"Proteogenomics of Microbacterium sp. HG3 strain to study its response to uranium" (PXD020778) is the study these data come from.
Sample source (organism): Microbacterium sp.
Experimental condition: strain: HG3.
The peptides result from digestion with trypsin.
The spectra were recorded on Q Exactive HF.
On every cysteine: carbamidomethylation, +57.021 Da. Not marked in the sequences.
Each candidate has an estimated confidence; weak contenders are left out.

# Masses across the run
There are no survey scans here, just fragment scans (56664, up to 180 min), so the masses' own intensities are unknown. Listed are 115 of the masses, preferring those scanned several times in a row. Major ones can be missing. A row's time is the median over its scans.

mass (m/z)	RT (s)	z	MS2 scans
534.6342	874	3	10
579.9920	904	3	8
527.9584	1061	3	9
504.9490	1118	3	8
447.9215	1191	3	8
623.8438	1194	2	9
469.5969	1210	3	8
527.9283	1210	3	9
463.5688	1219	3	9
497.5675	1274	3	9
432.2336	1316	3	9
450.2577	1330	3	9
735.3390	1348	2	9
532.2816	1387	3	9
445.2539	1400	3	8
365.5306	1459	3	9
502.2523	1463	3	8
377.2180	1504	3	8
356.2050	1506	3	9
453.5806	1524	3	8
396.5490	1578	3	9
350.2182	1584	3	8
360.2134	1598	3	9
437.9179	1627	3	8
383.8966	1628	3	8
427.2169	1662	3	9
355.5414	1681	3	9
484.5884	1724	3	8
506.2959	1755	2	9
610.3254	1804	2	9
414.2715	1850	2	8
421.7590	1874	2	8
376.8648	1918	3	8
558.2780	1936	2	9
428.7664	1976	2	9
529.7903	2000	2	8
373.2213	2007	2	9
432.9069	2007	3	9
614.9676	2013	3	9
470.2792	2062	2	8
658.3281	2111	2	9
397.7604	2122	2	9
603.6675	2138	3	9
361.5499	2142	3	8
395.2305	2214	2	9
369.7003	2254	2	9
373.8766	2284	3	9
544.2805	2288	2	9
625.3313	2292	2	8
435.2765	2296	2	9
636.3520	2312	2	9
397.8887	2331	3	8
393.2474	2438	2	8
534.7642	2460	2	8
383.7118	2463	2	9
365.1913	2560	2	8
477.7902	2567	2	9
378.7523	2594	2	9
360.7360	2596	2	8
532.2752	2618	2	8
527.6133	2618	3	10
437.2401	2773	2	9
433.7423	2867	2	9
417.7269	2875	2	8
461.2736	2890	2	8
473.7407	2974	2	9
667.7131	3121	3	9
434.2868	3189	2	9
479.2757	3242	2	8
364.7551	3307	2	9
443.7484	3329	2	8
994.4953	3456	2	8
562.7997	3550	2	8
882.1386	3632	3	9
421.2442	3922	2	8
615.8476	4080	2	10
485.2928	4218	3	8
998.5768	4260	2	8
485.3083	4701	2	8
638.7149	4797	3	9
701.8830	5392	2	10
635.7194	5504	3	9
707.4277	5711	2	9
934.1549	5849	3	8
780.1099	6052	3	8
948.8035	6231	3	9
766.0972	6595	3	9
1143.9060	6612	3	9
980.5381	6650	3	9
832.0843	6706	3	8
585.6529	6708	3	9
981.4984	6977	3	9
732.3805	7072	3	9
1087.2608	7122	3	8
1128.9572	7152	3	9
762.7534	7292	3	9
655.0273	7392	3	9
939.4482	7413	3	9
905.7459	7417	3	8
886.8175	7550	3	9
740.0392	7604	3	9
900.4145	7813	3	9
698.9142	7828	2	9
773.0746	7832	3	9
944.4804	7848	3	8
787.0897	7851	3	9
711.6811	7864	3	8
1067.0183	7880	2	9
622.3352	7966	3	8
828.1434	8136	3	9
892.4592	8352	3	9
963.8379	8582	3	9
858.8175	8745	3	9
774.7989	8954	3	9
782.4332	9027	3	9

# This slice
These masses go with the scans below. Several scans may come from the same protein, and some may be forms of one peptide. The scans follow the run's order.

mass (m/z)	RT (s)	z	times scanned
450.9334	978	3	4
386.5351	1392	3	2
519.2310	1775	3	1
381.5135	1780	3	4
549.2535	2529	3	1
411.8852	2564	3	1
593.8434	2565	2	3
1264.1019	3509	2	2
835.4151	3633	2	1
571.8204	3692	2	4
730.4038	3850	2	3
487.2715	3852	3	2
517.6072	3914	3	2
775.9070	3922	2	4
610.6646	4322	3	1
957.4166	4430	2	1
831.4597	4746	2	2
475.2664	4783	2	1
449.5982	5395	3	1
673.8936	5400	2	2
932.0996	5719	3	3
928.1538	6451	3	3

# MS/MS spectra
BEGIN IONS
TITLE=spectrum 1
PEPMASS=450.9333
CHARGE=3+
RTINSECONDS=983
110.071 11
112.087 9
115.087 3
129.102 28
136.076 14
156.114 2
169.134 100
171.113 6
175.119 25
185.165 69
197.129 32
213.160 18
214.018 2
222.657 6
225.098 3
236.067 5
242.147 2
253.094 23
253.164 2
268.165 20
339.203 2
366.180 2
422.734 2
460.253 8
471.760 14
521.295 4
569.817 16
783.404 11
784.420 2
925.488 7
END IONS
Peak annotations:
175.12  y1
460.25  y4
471.76  y9^2
521.30  y10^2
569.82  y11^2
213.16  b2
783.40  y7-NH3
925.49  y9-NH3
185.17  a2
268.17  PVA internal
339.20  PVAA internal
112.09  immonium R-NH3
Leading candidate: IVPVAAPSRPTSR, fairly confident

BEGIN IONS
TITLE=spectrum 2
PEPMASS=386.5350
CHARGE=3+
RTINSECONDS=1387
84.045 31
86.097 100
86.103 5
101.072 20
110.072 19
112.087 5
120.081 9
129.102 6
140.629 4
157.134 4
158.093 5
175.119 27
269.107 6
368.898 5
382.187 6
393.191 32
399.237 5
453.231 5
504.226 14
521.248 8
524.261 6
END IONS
Peak annotations:
175.12  y1
393.19  y3
521.25  y4
382.19  b3
453.23  b4
524.26  b5
158.09  y1-NH3
504.23  y4-NH3
269.11  MH internal
84.05  immonium Q-NH3
86.10  immonium L/I
101.07  immonium Q
110.07  immonium H
112.09  immonium R-NH3
Leading candidate: LMHAALQSMR, confident
From: SDR family oxidoreductase (F6W70_07000, A0AAD3X6B4, Microbacterium maritypicum)

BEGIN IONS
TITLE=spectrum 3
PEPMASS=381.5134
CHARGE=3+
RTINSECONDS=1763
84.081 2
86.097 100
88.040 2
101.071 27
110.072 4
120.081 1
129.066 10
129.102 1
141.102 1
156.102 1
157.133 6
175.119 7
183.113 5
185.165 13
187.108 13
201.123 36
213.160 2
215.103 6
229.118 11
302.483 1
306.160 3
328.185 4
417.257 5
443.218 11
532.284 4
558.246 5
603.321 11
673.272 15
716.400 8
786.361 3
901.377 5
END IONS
Peak annotations:
175.12  y1
306.16  y2
443.22  y3
558.25  y4
673.27  y5
786.36  y6
901.38  y7
129.07  b2
101.07  a2
201.12  ID-CO internal
229.12  ID internal
86.10  immonium L/I
88.04  immonium D
110.07  immonium H
Leading candidate: GAIDIDDHMR, confident
From: Dihydrolipoyl dehydrogenase (lpdA, A0ACD4B9U1, Microbacterium maritypicum)
Another precursor seems to contribute: VLDVLADKNR [z=3] - b2 213.16, b3 328.19, y3 417.26, y4 532.28, y5 603.32, y6 716.40

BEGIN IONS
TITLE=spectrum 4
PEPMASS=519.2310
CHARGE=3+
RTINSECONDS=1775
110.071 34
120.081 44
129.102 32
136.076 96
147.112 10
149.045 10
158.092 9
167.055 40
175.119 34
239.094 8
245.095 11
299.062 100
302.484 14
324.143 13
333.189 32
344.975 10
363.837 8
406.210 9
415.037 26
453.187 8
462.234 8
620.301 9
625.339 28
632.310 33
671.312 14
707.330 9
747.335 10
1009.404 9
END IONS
Peak annotations:
147.11  y1
406.21  y4
632.31  y6
747.34  y7
324.14  b2
453.19  b3
129.10  y1-H2O
110.07  immonium H
Leading candidate: WHEAEGVDPEAGMK, fairly confident

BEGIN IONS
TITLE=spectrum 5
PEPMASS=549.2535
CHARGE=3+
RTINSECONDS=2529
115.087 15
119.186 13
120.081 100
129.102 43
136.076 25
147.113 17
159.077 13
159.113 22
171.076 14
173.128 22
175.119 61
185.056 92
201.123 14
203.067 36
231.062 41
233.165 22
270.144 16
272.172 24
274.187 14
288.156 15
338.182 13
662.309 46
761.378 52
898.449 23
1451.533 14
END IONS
Peak annotations:
175.12  y1
662.31  y6
761.38  y7
231.06  b2
203.07  a2
270.14  SVT-H2O internal
288.16  SVT internal
338.18  TVH internal
Leading candidate: DDMSVTVHVDSVGER, fairly confident

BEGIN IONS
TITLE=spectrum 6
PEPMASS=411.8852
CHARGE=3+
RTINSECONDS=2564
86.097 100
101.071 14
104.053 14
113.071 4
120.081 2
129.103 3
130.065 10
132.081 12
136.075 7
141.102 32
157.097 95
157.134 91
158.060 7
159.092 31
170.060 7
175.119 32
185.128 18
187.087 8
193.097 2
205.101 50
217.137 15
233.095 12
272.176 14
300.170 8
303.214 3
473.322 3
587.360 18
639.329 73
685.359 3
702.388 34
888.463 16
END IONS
Peak annotations:
175.12  y1
303.21  y2
473.32  y4
587.36  y5
702.39  y6
888.46  y7
233.10  b2
685.36  y6-NH3
205.10  a2
272.18  LW-CO internal
300.17  LW internal
86.10  immonium L/I
104.05  immonium M
159.09  immonium W
Leading candidate: TMLWDNGLKR, confident

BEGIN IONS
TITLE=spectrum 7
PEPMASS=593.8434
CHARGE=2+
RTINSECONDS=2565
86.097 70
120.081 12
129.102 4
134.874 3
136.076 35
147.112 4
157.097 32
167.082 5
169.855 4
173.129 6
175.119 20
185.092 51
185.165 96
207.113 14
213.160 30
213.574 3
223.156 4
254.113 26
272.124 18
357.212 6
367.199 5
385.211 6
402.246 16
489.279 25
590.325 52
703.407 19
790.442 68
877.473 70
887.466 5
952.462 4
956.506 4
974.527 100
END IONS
Peak annotations:
175.12  y1
402.25  y4
489.28  y5
590.33  y6
703.41  y7
790.44  y8
877.47  y9
974.53  y10
213.16  b2
185.17  a2
129.10  GV-CO internal
157.10  GV internal
167.08  PS-H2O internal
185.09  PS internal
254.11  PSS-H2O internal
272.12  PSS internal
385.21  LPSS internal
86.10  immonium L/I
Leading candidate: VLPSSLTSGVAR, confident
From: SDR family oxidoreductase (F6W70_07000, A0AAD3X6B4, Microbacterium maritypicum)

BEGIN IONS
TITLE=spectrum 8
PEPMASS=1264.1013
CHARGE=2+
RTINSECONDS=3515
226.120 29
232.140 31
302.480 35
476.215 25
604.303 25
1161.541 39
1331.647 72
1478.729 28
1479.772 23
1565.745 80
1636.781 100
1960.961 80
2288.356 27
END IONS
Peak annotations:
232.14  y2
604.30  y5
1161.54  y10
1331.65  y12
1478.73  y13
1565.75  y14
1636.78  y15
1960.96  y18
226.12  PQ internal
Leading candidate: ATFCSPQVASFGLTEQQAKDEGR, fairly confident
From: Dihydrolipoyl dehydrogenase (lpdA, A0ACD4B9U1, Microbacterium maritypicum)

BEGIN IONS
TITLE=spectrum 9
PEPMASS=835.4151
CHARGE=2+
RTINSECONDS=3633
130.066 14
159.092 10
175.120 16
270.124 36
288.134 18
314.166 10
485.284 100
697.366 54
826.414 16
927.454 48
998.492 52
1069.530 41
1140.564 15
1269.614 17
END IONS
Peak annotations:
175.12  y1
485.28  y5
697.37  y7
826.41  y8
927.45  y9
998.49  y10
1069.53  y11
1140.56  y12
1269.61  y13
288.13  b2
270.12  b2-H2O
159.09  immonium W
Leading candidate: WTIEAAATEPDPAAAR, confident

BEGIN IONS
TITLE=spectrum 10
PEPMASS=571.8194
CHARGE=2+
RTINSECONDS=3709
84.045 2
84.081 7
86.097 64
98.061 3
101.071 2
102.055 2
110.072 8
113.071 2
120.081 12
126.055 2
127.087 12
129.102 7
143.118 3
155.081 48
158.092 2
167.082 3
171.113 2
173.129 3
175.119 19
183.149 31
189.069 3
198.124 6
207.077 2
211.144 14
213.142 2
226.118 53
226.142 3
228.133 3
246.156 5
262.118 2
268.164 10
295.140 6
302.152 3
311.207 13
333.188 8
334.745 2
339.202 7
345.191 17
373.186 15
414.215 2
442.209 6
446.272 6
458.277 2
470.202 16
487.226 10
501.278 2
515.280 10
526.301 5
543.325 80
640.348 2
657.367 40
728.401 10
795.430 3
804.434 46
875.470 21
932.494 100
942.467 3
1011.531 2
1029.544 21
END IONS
Peak annotations:
175.12  y1
246.16  y2
333.19  y3
446.27  y4
543.33  y5
657.37  y6
804.43  y7
875.47  y8
932.49  y9
1029.54  y10
515.28  y10^2
211.14  b2
268.16  b3
339.20  b4
158.09  y1-NH3
526.30  y5-NH3
1011.53  y10-H2O
183.15  a2
311.21  a4
127.09  PG-CO internal
155.08  PG internal
226.12  PGA internal
262.12  FN internal
373.19  PGAF internal
487.23  PGAFN internal
86.10  immonium L/I
120.08  immonium F
Leading candidate: LPGAFNPLSAR, confident

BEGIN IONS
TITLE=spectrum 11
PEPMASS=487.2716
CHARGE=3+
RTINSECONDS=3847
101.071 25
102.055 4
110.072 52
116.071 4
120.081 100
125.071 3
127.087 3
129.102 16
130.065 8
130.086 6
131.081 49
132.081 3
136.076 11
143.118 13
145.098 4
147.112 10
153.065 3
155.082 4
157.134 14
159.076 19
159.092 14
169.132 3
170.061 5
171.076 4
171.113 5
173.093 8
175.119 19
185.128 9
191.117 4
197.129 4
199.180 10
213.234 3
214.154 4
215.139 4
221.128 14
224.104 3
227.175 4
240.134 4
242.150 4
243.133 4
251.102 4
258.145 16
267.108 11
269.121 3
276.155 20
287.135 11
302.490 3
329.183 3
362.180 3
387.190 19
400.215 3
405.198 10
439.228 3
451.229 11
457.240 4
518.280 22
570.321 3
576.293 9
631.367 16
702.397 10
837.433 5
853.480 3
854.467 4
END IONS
Peak annotations:
147.11  y1
276.16  y2
405.20  y3
518.28  y4
631.37  y5
702.40  y6
159.08  b2
287.14  b3
400.22  b4
457.24  b5
570.32  b6
129.10  y1-H2O
130.09  y1-NH3
258.15  y2-H2O
387.19  y3-H2O
269.12  b3-H2O
439.23  b5-H2O
131.08  a2
101.07  immonium Q
102.06  immonium E
Leading candidate: SAQLGLSTAIIEEK, confident
From: Dihydrolipoyl dehydrogenase (lpdA, A0ACD4B9U1, Microbacterium maritypicum)

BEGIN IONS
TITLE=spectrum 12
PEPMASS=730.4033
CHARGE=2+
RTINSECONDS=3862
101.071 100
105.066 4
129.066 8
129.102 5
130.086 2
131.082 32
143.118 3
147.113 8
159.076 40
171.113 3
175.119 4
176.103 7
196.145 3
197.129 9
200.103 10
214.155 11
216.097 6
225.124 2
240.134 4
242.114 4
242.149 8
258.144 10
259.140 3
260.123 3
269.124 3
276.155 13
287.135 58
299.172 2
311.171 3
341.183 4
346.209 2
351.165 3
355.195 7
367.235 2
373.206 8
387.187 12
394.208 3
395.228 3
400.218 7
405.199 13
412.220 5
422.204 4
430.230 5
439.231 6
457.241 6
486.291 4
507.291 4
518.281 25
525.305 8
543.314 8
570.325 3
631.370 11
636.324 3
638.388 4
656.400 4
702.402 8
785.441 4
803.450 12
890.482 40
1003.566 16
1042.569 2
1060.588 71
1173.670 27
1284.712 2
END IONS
The same neutral mass as scan 11, in a different charge state and at about the same time. Shared peaks include scan 11's b5, b6, y1, y2, y3, y4, y5 and y6.
Peak annotations:
147.11  y1
276.16  y2
405.20  y3
518.28  y4
631.37  y5
702.40  y6
803.45  y7
890.48  y8
1003.57  y9
1060.59  y10
1173.67  y11
159.08  b2
287.14  b3
400.22  b4
457.24  b5
570.33  b6
129.10  y1-H2O
130.09  y1-NH3
258.14  y2-H2O
387.19  y3-H2O
785.44  y7-H2O
1042.57  y10-H2O
1284.71  y12-NH3
269.12  b3-H2O
439.23  b5-H2O
131.08  a2
259.14  a3
143.12  LG-CO internal
171.11  LG internal
200.10  AQ internal
214.16  QL-CO internal
242.11  STA-H2O internal
242.15  QL internal
260.12  STA internal
299.17  QLG internal
373.21  LSTA internal
101.07  immonium Q
Leading candidate: SAQLGLSTAIIEEK, confident
From: Dihydrolipoyl dehydrogenase (lpdA, A0ACD4B9U1, Microbacterium maritypicum)

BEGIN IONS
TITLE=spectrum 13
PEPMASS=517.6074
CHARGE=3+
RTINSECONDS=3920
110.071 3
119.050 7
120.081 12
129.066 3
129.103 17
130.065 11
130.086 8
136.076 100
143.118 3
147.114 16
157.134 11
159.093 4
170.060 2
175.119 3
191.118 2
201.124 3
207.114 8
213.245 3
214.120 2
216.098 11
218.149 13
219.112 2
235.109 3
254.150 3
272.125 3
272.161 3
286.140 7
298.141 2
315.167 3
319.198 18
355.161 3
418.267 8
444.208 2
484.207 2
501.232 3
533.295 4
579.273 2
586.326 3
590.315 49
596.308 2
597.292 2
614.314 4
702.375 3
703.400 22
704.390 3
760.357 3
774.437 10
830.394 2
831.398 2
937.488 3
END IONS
Peak annotations:
147.11  y1
218.15  y2
319.20  y3
418.27  y4
533.30  y5
590.32  y6
703.40  y7
774.44  y8
216.10  b2
315.17  b3
444.21  b4
501.23  b5
614.31  b6
129.10  y1-H2O
130.09  y1-NH3
201.12  y2-NH3
298.14  b3-NH3
484.21  b5-NH3
596.31  b6-H2O
597.29  b6-NH3
760.36  b7-NH3
831.40  b8-NH3
207.11  YA-CO internal
214.12  NV internal
235.11  YA internal
254.15  VTA-H2O internal
272.13  GDV internal
272.16  VTA internal
286.14  VEG internal
136.08  immonium Y
Leading candidate: TNVEGIYAIGDVTAK, confident
From: Dihydrolipoyl dehydrogenase (lpdA, A0ACD4B9U1, Microbacterium maritypicum)

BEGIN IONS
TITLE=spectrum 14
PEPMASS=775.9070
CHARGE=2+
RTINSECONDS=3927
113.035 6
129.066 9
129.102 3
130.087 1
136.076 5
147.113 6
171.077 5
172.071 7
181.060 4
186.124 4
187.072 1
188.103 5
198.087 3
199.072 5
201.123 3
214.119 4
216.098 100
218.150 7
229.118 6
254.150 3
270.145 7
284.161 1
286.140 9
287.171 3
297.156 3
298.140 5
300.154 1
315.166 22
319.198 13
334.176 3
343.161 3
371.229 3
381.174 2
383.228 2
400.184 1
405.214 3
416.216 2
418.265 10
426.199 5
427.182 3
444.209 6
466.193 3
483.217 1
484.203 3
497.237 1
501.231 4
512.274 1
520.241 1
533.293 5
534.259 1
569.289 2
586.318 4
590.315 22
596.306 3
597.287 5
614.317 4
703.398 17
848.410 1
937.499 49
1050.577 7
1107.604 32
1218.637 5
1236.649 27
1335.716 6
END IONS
The same neutral mass as scan 13, at another charge and at about the same time. Shared peaks include that scan's b6, y1, y2, y3, y4, y5, y6 and y7.
Peak annotations:
147.11  y1
218.15  y2
319.20  y3
418.27  y4
533.29  y5
590.32  y6
703.40  y7
937.50  y9
1050.58  y10
1107.60  y11
1236.65  y12
1335.72  y13
216.10  b2
315.17  b3
444.21  b4
501.23  b5
614.32  b6
848.41  b8
129.10  y1-H2O
130.09  y1-NH3
201.12  y2-NH3
1218.64  y12-H2O
198.09  b2-H2O
199.07  b2-NH3
297.16  b3-H2O
298.14  b3-NH3
426.20  b4-H2O
427.18  b4-NH3
483.22  b5-H2O
484.20  b5-NH3
596.31  b6-H2O
597.29  b6-NH3
188.10  a2
287.17  a3
416.22  a4
586.32  a6
186.12  NV-CO internal
187.07  EG internal
214.12  NV internal
229.12  VE internal
286.14  VEG internal
300.15  EGI internal
334.18  GIY internal
343.16  NVE internal
400.18  NVEG internal
405.21  GIYA internal
136.08  immonium Y
Leading candidate: TNVEGIYAIGDVTAK, confident
From: Dihydrolipoyl dehydrogenase (lpdA, A0ACD4B9U1, Microbacterium maritypicum)

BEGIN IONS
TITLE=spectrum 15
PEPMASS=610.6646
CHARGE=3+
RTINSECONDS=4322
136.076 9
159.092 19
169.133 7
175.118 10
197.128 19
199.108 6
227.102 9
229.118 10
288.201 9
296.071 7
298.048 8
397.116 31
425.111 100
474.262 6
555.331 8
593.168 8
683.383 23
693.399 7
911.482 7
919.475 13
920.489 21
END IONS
Peak annotations:
175.12  y1
288.20  y2
693.40  y5
919.48  y7
555.33  b5
683.38  b7
911.48  b9
136.08  immonium Y
Leading candidate: RVLADAGIDPEYLELR, fairly confident

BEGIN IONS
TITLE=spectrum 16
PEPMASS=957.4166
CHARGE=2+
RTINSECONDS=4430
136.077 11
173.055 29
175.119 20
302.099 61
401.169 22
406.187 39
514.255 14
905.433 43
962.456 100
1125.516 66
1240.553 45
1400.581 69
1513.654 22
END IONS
Peak annotations:
175.12  y1
406.19  y3
905.43  y8
962.46  y9
1125.52  y10
1240.55  y11
1400.58  y12
1513.65  y13
173.06  b2
302.10  b3
401.17  b4
514.26  b5
136.08  immonium Y
Leading candidate: GDEVLCDYGPMGTIACR, confident
From: Fumarylacetoacetate hydrolase family protein (NMQ05_05650, A0ACD4B9J6, Microbacterium maritypicum)

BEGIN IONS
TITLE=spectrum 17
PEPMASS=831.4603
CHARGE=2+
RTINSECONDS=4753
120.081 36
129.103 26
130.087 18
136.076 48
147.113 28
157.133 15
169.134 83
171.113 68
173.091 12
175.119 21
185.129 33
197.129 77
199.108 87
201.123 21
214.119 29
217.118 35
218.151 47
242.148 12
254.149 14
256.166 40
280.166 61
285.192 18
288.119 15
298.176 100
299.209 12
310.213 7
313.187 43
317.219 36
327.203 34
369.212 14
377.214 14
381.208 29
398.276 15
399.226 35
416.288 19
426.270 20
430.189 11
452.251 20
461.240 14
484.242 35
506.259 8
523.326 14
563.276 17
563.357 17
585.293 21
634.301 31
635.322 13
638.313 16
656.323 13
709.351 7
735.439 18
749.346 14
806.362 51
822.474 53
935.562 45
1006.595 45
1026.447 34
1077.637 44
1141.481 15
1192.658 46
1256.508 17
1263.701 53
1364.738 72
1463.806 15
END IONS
Peak annotations:
147.11  y1
218.15  y2
317.22  y3
416.29  y4
563.36  y5
735.44  y7
822.47  y8
935.56  y9
1006.60  y10
1077.64  y11
1192.66  y12
1263.70  y13
1364.74  y14
1463.81  y15
199.11  b2
298.18  b3
399.23  b4
585.29  b6
656.32  b7
129.10  y1-H2O
130.09  y1-NH3
201.12  y2-NH3
299.21  y3-H2O
398.28  y4-H2O
280.17  b3-H2O
381.21  b4-H2O
452.25  b5-H2O
638.31  b7-H2O
709.35  b8-H2O
171.11  a2
157.13  AL-CO internal
169.13  PV-CO internal
173.09  TA internal
185.13  AL internal
197.13  PV internal
256.17  AAL internal
288.12  TAD internal
369.21  PVTA internal
484.24  PVTAD internal
120.08  immonium F
Leading candidate: TPVTADAALSTAFVVAK, confident

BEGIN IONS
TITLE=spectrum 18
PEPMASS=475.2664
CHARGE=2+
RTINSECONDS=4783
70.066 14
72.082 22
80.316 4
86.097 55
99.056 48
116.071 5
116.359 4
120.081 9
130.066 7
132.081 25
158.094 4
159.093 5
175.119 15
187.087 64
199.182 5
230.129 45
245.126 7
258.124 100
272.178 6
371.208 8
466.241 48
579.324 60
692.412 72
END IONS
Peak annotations:
175.12  y1
466.24  y4
579.32  y5
692.41  y6
258.12  b2
371.21  b3
158.09  y1-NH3
245.13  y2-NH3
230.13  a2
86.10  immonium L/I
120.08  immonium F
159.09  immonium W
Leading candidate: AWLIGFSR, confident
From: SDR family oxidoreductase (F6W70_07000, A0AAD3X6B4, Microbacterium maritypicum)

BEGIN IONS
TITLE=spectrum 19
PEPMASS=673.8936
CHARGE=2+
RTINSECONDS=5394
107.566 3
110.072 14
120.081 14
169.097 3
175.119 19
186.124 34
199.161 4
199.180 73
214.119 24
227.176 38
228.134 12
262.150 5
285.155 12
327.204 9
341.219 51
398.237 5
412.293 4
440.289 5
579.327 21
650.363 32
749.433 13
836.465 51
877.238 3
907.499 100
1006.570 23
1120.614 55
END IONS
Peak annotations:
175.12  y1
262.15  y2
579.33  y5
650.36  y6
749.43  y7
836.47  y8
907.50  y9
1006.57  y10
1120.61  y11
227.18  b2
341.22  b3
440.29  b4
199.18  a2
412.29  a4
186.12  NV-CO internal
214.12  NV internal
228.13  IN internal
285.16  NVA internal
327.20  INV internal
398.24  INVA internal
120.08  immonium F
Leading candidate: IINVASVAGFISR, confident
From: SDR family oxidoreductase (F6W70_07000, A0AAD3X6B4, Microbacterium maritypicum)

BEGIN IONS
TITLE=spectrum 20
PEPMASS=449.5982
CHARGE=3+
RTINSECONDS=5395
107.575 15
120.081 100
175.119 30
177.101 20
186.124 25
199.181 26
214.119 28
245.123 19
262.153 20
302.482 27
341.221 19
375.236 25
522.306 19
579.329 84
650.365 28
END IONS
The same neutral mass as scan 19, at another charge and at about the same time. Recurring here: scan 19's b3, y1, y2, y5 and y6.
Peak annotations:
175.12  y1
262.15  y2
375.24  y3
522.31  y4
579.33  y5
650.37  y6
341.22  b3
245.12  y2-NH3
199.18  a2
186.12  NV-CO internal
214.12  NV internal
120.08  immonium F
Leading candidate: IINVASVAGFISR, confident
From: SDR family oxidoreductase (F6W70_07000, A0AAD3X6B4, Microbacterium maritypicum)

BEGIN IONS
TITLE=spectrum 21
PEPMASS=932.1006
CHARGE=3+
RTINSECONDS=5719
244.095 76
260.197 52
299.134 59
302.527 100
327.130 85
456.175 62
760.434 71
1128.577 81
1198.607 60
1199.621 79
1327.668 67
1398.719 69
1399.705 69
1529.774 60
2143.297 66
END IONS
Peak annotations:
260.20  y2
760.43  y6
1198.61  y10
1327.67  y11
1398.72  y12
1199.62  y10 13C
Leading candidate: SDGTEDVAIM(ox)MVEAEATEHSWNLIK picked at isotope +2, doubtful; or SDGTEDVAIMM(ox)VEAEATEHSWNLIK picked at isotope +2, doubtful
Same sequence; the site is what is uncertain.

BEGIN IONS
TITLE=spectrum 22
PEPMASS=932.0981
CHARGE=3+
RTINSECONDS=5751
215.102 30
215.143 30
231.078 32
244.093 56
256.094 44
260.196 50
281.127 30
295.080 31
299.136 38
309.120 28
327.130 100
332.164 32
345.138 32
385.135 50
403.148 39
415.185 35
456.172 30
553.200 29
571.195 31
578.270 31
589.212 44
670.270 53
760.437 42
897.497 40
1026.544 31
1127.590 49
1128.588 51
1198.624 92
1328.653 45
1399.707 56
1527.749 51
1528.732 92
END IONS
Peak annotations:
260.20  y2
760.44  y6
897.50  y7
1026.54  y8
1127.59  y9
1198.62  y10
1527.75  y13
332.16  AIM(ox) internal
403.15  DGTE internal
415.19  EDVA internal
1128.59  y9 13C
Leading candidate: SDGTEDVAIM(ox)MVEAEATEHSWNLIK picked at isotope +2, tentative; or SDGTEDVAIMM(ox)VEAEATEHSWNLIK picked at isotope +2, doubtful
Same sequence; the site is what is uncertain.

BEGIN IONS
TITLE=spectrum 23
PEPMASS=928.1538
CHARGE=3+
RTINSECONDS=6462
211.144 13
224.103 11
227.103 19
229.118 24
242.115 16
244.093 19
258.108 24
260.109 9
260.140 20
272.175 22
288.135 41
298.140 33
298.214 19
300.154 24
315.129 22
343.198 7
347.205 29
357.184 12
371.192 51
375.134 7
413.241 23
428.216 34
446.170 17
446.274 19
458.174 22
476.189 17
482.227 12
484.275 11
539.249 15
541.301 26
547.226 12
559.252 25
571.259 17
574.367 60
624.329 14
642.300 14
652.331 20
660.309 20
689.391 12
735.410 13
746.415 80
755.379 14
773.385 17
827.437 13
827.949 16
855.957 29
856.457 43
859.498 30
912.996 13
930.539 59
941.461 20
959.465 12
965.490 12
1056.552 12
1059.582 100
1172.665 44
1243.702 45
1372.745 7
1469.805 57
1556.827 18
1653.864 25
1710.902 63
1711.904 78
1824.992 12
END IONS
Peak annotations:
347.21  y3
446.27  y4
574.37  y5
689.39  y6
746.42  y7
859.50  y8
930.54  y9
1059.58  y10
1172.67  y11
1243.70  y12
1372.75  y13
1469.81  y14
735.41  y14^2
1556.83  y15
1653.86  y16
827.44  y16^2
1710.90  y17
855.96  y17^2
298.21  b3
413.24  b4
484.28  b5
541.30  b6
773.39  b8
959.47  b9
755.38  b8-H2O
941.46  b9-H2O
224.10  GPS-H2O internal
227.10  PE internal
229.12  ID internal
242.12  GPS internal
244.09  DAG internal
260.11  AGM internal
260.14  TW-CO internal
288.14  TW internal
298.14  PEA internal
300.15  IDA internal
343.20  DKV internal
371.19  EALG internal
375.13  DAGM internal
482.23  PSPEA internal
856.46  y17^2 13C
1711.90  y17 13C
Leading candidate: AIIDAGMTWIGPSPEAIEALGDKVTAR, confident

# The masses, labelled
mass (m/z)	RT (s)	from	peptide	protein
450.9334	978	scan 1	IVPVAAPSRPTSR	-
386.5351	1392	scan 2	LMHAALQSMR	SDR family oxidoreductase (A0AAD3X6B4)
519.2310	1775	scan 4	WHEAEGVDPEAGMK	-
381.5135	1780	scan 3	GAIDIDDHMR	lpdA
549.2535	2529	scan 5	DDMSVTVHVDSVGER	-
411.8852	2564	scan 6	TMLWDNGLKR	-
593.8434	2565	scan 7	VLPSSLTSGVAR	SDR family oxidoreductase (A0AAD3X6B4)
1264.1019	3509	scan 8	ATFCSPQVASFGLTEQQAKDEGR	lpdA
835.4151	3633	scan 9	WTIEAAATEPDPAAAR	-
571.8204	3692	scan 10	LPGAFNPLSAR	-
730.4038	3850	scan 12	SAQLGLSTAIIEEK	lpdA
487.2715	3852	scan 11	SAQLGLSTAIIEEK	lpdA
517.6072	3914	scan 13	TNVEGIYAIGDVTAK	lpdA
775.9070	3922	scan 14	TNVEGIYAIGDVTAK	lpdA
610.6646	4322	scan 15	RVLADAGIDPEYLELR	-
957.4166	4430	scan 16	GDEVLCDYGPMGTIACR	Fumarylacetoacetate hydrolase family protein (A0ACD4B9J6)
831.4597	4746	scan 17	TPVTADAALSTAFVVAK	-
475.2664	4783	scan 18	AWLIGFSR	SDR family oxidoreductase (A0AAD3X6B4)
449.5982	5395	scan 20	IINVASVAGFISR	SDR family oxidoreductase (A0AAD3X6B4)
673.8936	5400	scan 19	IINVASVAGFISR	SDR family oxidoreductase (A0AAD3X6B4)
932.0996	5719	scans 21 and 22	SDGTEDVAIM(ox)MVEAEATEHSWNLIK picked at isotope +2 (site uncertain)	-
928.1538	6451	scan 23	AIIDAGMTWIGPSPEAIEALGDKVTAR	-

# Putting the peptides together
- Scans 2, 7, 18, 19 and 20: 4 peptides of SDR family oxidoreductase (F6W70_07000, A0AAD3X6B4, Microbacterium maritypicum). These scans cover residues 117-126, 132-144, 152-159 and 238-249 of its 253 residues.
- Scans 3, 8, 11, 12, 13 and 14: 4 peptides of Dihydrolipoyl dehydrogenase (lpdA, A0ACD4B9U1, Microbacterium maritypicum). These scans cover residues 22-35, 290-314 and 349-371 of its 465 residues.